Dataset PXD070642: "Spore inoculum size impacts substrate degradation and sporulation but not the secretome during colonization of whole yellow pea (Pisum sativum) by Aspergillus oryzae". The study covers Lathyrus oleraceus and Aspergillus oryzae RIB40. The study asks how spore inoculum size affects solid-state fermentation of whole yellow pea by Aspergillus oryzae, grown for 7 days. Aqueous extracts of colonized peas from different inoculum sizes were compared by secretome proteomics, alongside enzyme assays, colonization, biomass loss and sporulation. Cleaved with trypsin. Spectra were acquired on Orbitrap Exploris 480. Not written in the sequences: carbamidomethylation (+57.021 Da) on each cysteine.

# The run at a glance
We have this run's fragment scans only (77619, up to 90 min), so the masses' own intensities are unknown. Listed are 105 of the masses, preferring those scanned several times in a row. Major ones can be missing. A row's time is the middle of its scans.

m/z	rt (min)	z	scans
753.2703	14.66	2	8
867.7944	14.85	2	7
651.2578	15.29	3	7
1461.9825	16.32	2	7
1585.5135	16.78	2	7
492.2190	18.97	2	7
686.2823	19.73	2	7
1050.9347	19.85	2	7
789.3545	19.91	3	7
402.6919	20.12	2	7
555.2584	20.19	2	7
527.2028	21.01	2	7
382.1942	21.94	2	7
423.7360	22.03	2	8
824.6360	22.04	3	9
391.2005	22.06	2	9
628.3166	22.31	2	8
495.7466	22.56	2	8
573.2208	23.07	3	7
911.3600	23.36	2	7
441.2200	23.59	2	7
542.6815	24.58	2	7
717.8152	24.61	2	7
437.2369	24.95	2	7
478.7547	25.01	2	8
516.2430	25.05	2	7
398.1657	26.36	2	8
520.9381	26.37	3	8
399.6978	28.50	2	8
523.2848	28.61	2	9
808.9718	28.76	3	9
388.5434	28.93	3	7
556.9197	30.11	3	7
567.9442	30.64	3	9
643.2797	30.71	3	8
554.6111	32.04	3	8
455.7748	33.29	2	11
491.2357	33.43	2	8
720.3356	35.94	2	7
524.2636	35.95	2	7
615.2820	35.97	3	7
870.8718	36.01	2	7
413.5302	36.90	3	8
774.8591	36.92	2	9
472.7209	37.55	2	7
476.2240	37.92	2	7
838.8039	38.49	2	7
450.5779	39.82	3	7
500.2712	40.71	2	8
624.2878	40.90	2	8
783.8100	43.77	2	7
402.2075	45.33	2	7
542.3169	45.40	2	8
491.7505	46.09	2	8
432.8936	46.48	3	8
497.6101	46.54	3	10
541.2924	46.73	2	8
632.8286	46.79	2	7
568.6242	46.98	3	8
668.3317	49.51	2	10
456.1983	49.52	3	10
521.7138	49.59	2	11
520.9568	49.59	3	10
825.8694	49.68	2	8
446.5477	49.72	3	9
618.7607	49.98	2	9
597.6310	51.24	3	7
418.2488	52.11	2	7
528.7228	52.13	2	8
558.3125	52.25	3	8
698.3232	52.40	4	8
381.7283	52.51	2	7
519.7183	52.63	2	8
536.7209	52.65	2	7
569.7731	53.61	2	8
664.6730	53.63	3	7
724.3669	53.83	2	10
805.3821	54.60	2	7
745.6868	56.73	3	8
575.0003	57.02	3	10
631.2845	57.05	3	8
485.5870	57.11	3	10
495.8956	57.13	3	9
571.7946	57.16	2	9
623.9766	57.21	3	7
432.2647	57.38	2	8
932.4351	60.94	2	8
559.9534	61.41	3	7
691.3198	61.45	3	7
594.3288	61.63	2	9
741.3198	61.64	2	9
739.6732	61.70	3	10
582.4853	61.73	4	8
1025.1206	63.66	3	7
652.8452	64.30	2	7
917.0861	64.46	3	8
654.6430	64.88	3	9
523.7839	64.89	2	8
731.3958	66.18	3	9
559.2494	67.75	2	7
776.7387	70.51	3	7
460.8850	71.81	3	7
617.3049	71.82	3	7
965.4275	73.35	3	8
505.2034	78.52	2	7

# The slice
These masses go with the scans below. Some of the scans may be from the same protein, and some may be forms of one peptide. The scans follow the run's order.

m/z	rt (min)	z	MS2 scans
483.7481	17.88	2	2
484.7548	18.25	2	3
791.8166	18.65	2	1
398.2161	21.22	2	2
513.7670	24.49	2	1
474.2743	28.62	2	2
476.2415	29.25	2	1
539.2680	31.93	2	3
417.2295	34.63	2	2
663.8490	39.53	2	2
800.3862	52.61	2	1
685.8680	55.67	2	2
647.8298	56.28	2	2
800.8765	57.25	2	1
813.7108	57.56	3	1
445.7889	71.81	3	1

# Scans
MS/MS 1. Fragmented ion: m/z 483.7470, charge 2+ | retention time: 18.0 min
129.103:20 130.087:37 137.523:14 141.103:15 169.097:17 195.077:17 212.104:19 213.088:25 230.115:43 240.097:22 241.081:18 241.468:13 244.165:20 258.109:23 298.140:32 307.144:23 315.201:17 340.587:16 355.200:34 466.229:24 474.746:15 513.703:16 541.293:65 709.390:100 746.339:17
Matches:
1. QEPAPEAPK (confident)
Annotated peaks:
y7 709.390
y5 541.293
a2 230.115
y1-NH3 130.087
y7++ 355.200
int(EPA) 298.140
int(PAPEA) 466.229
b2 258.109
b2-H2O 240.097
y2 244.165
y1-H2O 129.103
b2-NH3 241.081
int(PA) 169.097
y3 315.201
int(PA-CO) 141.103
precursor-H2O++ 474.746

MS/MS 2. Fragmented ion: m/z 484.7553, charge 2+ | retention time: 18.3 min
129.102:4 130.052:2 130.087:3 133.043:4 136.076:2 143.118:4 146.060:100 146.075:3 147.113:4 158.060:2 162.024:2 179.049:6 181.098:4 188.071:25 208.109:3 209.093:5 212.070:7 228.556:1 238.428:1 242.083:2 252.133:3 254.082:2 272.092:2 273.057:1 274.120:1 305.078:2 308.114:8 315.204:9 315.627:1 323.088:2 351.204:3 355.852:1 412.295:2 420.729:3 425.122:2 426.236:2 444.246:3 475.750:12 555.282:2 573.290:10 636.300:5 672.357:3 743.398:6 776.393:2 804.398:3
Matches:
1. QPAVEEPAK (confident)
Annotated peaks:
precursor-H2O++ 475.750
y5 573.290
y3 315.204
y7 743.398
b6-H2O 636.300
b2-NH3 209.093
y1 147.113
y1-H2O 129.102
y6 672.357
y1-NH3 130.087
y4 444.246
y8++ 420.729
b2-H2O 208.109
b8-H2O 804.398
y4-H2O 426.236
y5-H2O 555.282

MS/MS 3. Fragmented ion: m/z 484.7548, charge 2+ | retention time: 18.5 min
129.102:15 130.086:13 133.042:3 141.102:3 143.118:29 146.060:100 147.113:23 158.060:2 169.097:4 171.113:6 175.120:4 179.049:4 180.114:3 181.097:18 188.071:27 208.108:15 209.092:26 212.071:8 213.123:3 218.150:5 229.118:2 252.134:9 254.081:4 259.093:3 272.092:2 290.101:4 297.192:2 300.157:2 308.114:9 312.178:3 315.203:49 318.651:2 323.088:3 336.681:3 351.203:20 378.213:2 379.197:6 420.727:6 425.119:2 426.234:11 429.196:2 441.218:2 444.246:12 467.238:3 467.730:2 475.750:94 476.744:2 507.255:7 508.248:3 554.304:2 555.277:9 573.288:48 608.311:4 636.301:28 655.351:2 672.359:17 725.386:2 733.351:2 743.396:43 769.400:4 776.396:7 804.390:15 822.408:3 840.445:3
The same precursor as scan 2 and at about the same time. Shared peaks include that scan's y1, y3, y4, y5, y6, y7 and y8++.
Matches:
1. QPAVEEPAK (confident)
Annotated peaks:
precursor-H2O++ 475.750
y3 315.203
y5 573.288
y7 743.396
int(AV-CO) 143.118
b6-H2O 636.301
b2-NH3 209.092
y1 147.113
y6 672.359
b8-H2O 804.390
b2-H2O 208.108
y1-H2O 129.102
y1-NH3 130.086
y4 444.246
y4-H2O 426.234
y5-H2O 555.277
b5-H2O 507.255
y8++ 420.727
b4-NH3 379.197
int(AV) 171.113
y2 218.150
int(PA) 169.097
int(EE) 259.093
y8 840.445
int(PA-CO) 141.102
y6++ 336.681
b4-H2O 378.213
y3-H2O 297.192
b7-H2O 733.351
y7-H2O 725.386
int(AVE) 300.157
int(AVEE) 429.196
int(VE) 229.118

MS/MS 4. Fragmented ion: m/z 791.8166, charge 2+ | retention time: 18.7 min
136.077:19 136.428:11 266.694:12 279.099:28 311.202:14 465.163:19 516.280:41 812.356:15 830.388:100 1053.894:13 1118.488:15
Matches:
1. YDADCQPGCPSGQK (probable)
Annotated peaks:
y8 830.388
y5 516.280
b2 279.099
b4 465.163
imm(Y) 136.077
y10 1118.488

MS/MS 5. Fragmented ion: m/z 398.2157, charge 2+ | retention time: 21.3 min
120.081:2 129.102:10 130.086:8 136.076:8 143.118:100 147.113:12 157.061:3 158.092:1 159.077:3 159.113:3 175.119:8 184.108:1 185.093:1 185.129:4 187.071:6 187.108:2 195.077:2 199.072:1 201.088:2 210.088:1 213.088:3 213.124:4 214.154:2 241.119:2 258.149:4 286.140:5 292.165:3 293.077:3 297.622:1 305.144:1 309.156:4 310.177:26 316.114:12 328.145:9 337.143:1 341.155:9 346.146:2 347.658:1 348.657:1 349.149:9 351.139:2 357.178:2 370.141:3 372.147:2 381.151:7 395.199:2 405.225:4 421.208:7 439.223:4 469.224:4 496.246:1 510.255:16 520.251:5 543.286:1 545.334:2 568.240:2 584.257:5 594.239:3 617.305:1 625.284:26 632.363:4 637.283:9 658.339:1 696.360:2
Matches: no reliable match

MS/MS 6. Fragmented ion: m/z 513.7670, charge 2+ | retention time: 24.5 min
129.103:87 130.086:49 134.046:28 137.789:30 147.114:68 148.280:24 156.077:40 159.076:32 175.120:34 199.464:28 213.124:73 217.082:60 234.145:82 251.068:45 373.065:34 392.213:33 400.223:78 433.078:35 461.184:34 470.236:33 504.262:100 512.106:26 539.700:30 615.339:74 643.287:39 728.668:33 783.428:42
Matches: unidentified

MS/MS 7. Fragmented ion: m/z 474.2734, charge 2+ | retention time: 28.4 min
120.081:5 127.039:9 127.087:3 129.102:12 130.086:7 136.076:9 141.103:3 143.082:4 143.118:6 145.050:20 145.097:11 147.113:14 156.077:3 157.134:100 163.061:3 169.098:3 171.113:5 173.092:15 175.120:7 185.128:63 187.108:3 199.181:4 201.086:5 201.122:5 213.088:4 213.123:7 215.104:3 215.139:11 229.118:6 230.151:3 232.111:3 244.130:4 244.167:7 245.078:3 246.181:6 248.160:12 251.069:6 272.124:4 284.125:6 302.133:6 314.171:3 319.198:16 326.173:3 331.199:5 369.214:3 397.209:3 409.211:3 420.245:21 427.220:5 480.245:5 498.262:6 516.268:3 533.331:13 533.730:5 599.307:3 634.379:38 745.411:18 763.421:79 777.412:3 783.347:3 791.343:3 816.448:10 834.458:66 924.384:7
Matches:
1. LAETLTATK (confident)
Annotated peaks:
a2 157.134
y7 763.421
y8 834.458
b2 185.128
y6 634.379
y4 420.245
y7-H2O 745.411
y3 319.198
int(TA) 173.092
y1 147.113
y5 533.331
y1-H2O 129.102
y2 248.160
int(TL) 215.139
int(TA-CO) 145.097
y8-H2O 816.448
y1-NH3 130.086
int(AET) 302.133
int(AET-H2O) 284.125
int(AE) 201.086
b3 314.171
b4-H2O 397.209
y2-H2O 230.151

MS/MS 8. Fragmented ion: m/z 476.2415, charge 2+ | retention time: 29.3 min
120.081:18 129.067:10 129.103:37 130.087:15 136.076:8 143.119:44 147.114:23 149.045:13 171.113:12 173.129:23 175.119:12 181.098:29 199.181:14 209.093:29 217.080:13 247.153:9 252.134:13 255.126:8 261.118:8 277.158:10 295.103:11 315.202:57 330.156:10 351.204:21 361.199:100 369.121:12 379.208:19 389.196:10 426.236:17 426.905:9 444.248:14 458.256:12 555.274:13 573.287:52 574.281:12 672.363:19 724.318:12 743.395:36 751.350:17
Compared with scan 3, the neutral mass is about 17.03 Da lighter. Recurring here: scan 3's y1, y3, y4, y5, y6 and y7.
Matches:
1. [-17.0265]-QPAVEEPAK (confident)
Annotated peaks:
y3 315.202
y5 573.287
y1-H2O 129.103
y7 743.395
a2 181.098
b2 209.093
y1 147.114
y6 672.363
y4-H2O 426.236
y1-NH3 130.087
y4 444.248
a3 252.134
y5-H2O 555.274

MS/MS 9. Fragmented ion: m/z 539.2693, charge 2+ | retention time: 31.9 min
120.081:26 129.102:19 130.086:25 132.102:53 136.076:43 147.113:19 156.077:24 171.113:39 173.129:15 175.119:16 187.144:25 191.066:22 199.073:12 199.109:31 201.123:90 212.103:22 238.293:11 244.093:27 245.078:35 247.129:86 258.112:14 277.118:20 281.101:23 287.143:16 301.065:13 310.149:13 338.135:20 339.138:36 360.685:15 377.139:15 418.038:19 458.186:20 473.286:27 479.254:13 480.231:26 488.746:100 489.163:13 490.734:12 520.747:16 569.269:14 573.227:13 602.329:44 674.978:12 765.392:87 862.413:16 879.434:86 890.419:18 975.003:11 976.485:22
Matches:
1. TPNYENIAR (confident)
Annotated peaks:
y8++ 488.746
y6 765.392
y7 879.434
y5 602.329
imm(Y) 136.076
a2 171.113
b2 199.109
y4 473.286
y8-NH3++ 480.231
y8 976.485
y1 175.119
y7-NH3 862.413

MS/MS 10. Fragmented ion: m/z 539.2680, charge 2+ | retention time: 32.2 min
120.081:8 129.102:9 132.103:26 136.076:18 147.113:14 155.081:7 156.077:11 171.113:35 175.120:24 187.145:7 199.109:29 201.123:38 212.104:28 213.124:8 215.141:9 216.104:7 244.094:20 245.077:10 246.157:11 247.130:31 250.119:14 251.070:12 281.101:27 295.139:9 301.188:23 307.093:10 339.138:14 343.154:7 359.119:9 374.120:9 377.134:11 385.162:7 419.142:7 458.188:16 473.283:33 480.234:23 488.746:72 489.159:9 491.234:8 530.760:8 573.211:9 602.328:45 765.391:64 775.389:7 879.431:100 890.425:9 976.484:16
Same precursor as scan 9 and at about the same time. The peaks in common include scan 9's b2, y1, y4, y5, y6, y7, y8 and y8++.
Matches:
1. TPNYENIAR (confident)
Annotated peaks:
y7 879.431
y8++ 488.746
y6 765.391
y5 602.328
a2 171.113
y4 473.283
b2 199.109
int(PN) 212.104
y1 175.120
y8-NH3++ 480.234
int(EN) 244.094
imm(Y) 136.076
y8 976.484
y2 246.157
b3-H2O 295.139
precursor-NH3++ 530.760

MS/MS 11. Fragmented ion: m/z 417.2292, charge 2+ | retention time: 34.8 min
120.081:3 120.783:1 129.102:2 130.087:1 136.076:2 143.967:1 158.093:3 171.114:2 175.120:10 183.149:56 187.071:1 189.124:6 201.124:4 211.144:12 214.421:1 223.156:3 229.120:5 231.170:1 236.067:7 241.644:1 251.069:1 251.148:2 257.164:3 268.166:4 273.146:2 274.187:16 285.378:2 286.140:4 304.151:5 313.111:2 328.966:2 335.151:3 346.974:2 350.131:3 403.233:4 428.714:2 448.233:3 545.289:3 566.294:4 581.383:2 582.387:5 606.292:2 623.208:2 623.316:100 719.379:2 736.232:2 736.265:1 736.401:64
Matches: unknown

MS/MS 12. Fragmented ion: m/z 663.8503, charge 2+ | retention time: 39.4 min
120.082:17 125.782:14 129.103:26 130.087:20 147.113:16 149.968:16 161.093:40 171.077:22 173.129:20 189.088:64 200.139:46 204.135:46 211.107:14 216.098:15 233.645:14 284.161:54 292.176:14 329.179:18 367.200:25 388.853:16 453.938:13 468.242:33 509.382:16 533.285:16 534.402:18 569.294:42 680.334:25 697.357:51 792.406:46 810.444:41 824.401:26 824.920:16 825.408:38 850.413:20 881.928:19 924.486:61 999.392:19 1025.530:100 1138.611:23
Matches:
1. TSLTNIQTTYGK (confident)
Annotated peaks:
y9 1025.530
b2 189.088
y8 924.486
b3-H2O 284.161
y6 697.357
y2 204.135
y5 569.294
y7 810.444
a2 161.093
y4 468.242
y1-H2O 129.103
y3 367.200
y6-NH3 680.334
y10 1138.611
b2-H2O 171.077
y1-NH3 130.087
y1 147.113
int(TN) 216.098

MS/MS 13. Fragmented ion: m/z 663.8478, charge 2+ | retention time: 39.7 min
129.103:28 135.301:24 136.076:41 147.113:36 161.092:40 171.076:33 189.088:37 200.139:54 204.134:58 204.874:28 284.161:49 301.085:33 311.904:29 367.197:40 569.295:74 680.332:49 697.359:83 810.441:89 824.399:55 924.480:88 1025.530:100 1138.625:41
The same precursor as scan 12 and at about the same time. Shared peaks include that scan's y2, y3, y5, y6, y7, y8, y9 and y10.
Matches:
1. TSLTNIQTTYGK (confident)
Annotated peaks:
y9 1025.530
y7 810.441
y8 924.480
y6 697.359
y5 569.295
y2 204.134
b3-H2O 284.161
y6-NH3 680.332
imm(Y) 136.076
y10 1138.625
a2 161.092
y3 367.197
b2 189.088
y1 147.113
b2-H2O 171.076
y1-H2O 129.103

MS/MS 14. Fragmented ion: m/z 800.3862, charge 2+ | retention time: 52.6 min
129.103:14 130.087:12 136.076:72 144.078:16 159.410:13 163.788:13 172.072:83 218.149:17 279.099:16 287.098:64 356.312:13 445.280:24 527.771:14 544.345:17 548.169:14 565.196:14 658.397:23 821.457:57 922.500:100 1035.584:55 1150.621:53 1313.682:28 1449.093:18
Matches:
1. NGDYDLTYNVNLAK (confident)
Annotated peaks:
y8 922.500
b2 172.072
imm(Y) 136.076
b3 287.098
y7 821.457
y9 1035.584
y10 1150.621
y11 1313.682
y4 445.280
y6 658.397
y5 544.345
y2 218.149
int(DY) 279.099
a2 144.078
y1-H2O 129.103
b5 565.196
b5-NH3 548.169
y1-NH3 130.087

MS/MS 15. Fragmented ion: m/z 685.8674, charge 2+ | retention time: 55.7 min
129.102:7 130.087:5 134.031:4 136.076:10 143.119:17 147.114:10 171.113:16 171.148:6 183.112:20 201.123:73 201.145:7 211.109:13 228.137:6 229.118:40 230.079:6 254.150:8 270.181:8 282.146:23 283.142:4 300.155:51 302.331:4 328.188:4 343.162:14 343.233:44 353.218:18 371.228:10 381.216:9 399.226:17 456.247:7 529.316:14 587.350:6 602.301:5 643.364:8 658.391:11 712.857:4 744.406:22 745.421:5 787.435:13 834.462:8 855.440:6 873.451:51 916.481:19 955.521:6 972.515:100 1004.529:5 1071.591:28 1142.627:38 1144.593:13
Matches:
1. EVAVVETNWPVK (confident)
Annotated peaks:
y8 972.515
a2 201.123
b3 300.155
y7 873.451
y3 343.233
b2 229.118
y10 1142.627
y9 1071.591
b3-H2O 282.146
y6 744.406
b4 399.226
int(VA-CO) 143.119
int(VA) 171.113
y4 529.316
b2-H2O 211.109
y1 147.114
b4-H2O 381.216
y5 643.364
int(VAV) 270.181
y1-H2O 129.102
y7-H2O 855.440
y1-NH3 130.087
int(VVE) 328.188
Further peaks fit a co-eluting peptide: LNDLEEALQQAK, charge 2, m/z 686.36; its peaks: b2 228.137, b3 343.162, b4 456.247, y5 587.350, y6 658.391, y7 787.435, y8 916.481, y10 1144.593

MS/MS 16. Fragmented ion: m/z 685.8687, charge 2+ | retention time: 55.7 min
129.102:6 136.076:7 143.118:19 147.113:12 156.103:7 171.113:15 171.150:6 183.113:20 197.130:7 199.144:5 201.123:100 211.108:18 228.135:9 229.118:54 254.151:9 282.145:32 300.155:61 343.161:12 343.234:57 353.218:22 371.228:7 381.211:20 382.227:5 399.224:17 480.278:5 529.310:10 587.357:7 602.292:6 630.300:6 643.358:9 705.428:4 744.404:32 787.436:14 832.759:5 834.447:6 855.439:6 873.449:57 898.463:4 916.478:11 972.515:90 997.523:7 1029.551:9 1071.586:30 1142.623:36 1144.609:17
The same precursor as scan 15 and at about the same time. The peaks in common include scan 15's y3, y4, y5, y6, y7, y8, y9 and y10.
Matches:
1. EVAVVETNWPVK (confident)
Annotated peaks:
a2 201.123
y8 972.515
b3 300.155
y3 343.234
y7 873.449
b2 229.118
y10 1142.623
b3-H2O 282.145
y6 744.404
y9 1071.586
b4-H2O 381.211
int(VA-CO) 143.118
b2-H2O 211.108
b4 399.224
int(VA) 171.113
y1 147.113
y4 529.310
y5 643.358
a4 371.228
int(PV) 197.130
y7-H2O 855.439
y1-H2O 129.102
int(VV-CO) 171.150
b5-H2O 480.278
int(VV) 199.144
Further peaks fit a co-eluting peptide: LNDLEEALQQAK, charge 2, m/z 686.36; its peaks: b2 228.135, b3 343.161, y7 787.436, y8 916.478, y9 1029.551

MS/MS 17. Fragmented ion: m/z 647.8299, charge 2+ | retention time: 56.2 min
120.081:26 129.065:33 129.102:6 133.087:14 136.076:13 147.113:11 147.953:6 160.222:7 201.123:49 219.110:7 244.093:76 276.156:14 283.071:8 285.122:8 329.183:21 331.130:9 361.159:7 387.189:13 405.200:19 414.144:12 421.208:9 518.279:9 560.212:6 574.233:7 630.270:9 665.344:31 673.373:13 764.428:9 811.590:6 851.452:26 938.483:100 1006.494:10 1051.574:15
Matches:
1. GADISSVFIEEK (confident)
Annotated peaks:
y8 938.483
b3 244.093
int(IS) 201.123
b2 129.065
y5 665.344
imm(F) 120.081
y7 851.452
y3 405.200
y9 1051.574
y2 276.156
y3-H2O 387.189
y1 147.113
int(SSVF) 421.208
y4 518.279
y6 764.428
y1-H2O 129.102

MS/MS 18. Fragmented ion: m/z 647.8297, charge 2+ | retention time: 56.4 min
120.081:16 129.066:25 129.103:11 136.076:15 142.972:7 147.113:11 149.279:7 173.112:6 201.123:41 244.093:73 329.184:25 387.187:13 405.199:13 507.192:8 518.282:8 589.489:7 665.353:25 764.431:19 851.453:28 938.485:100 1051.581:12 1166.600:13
The same precursor as scan 17 and at about the same time. The peaks in common include that scan's b3, y1, y3, y4, y5, y7, y8 and y9.
Matches:
1. GADISSVFIEEK (confident)
Annotated peaks:
y8 938.485
b3 244.093
int(IS) 201.123
y7 851.453
b2 129.066
y5 665.353
imm(F) 120.081
y3 405.199
y3-H2O 387.187
y10 1166.600
y9 1051.581
y1 147.113
y1-H2O 129.103
y4 518.282

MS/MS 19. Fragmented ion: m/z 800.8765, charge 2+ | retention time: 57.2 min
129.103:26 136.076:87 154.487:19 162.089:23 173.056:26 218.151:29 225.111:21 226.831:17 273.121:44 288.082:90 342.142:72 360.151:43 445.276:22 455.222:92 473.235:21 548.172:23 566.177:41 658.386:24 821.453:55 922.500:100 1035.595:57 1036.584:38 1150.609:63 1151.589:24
Against scan 14, this peptide measures about 0.98 Da heavier. The peaks in common include scan 14's y2, y4, y6, y7, y8, y9 and y10. Shifted by that mass: that scan's b2 to 173.056, b3 to 288.082, b5 to 566.177.
Matches:
1. N[+0.9840]GDYDLTYNVNLAK (confident)
Annotated peaks:
y8 922.500
b3 288.082
imm(Y) 136.076
y10 1150.609
y9 1035.595
y7 821.453
b5 566.177
y2 218.151
b2 173.056
y1-H2O 129.103
y6 658.386
y4 445.276

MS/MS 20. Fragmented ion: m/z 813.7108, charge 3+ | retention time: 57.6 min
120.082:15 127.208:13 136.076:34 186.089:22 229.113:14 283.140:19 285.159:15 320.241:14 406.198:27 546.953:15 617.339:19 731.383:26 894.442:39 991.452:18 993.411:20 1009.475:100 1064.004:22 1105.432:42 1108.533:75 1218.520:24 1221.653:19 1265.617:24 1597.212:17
Matches:
1. NAGLGSSCEDNLLVDYNTNQVR (probable)
Annotated peaks:
y8 1009.475
y9 1108.533
b11 1105.432
y7 894.442
imm(Y) 136.076
y6 731.383
b12 1218.520
b2 186.089
y10 1221.653
y5 617.339
y8-H2O 991.452

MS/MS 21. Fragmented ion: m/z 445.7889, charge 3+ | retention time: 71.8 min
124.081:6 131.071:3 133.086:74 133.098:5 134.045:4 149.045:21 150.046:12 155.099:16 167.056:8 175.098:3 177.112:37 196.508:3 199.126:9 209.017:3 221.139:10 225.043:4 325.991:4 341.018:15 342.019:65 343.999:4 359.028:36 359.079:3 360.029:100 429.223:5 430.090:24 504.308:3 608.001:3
Matches: none found

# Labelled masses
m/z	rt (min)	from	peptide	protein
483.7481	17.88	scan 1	QEPAPEAPK	sfh5
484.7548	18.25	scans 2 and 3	QPAVEEPAK	sfh5
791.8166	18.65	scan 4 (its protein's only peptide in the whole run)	YDADCQPGCPSGQK	Uncharacterized protein (A0A9D4W3W9) (rests on one peptide)
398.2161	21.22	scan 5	not assigned	-
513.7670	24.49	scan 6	not assigned	-
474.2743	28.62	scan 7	LAETLTATK	galA
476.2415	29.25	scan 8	[-17.0265]-QPAVEEPAK	sfh5
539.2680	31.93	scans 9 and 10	TPNYENIAR	galA
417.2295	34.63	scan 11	not assigned	-
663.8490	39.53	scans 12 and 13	TSLTNIQTTYGK	galA
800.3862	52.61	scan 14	NGDYDLTYNVNLAK	galA
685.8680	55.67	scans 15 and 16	EVAVVETNWPVK	galA
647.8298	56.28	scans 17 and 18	GADISSVFIEEK	galA
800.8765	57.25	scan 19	N[+0.9840]GDYDLTYNVNLAK	galA
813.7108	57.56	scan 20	NAGLGSSCEDNLLVDYNTNQVR	galA
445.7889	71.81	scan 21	not assigned	-

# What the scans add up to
- Scans 1, 2, 3 and 8: 2 peptides of Phosphatidylinositol transfer protein sfh5 (sfh5, Q2UA18). These scans cover residues 404-412 and 430-438 of its 455 residues.
- Scans 7, 9, 10, 12, 13, 14, 15, 16, 17, 18, 19 and 20: 7 peptides of Probable arabinogalactan endo-beta-1,4-galactanase A (galA, Q2UN61). These scans cover residues 22-33, 68-81, 162-170, 243-266, 295-303 and 317-338 of its 347 residues.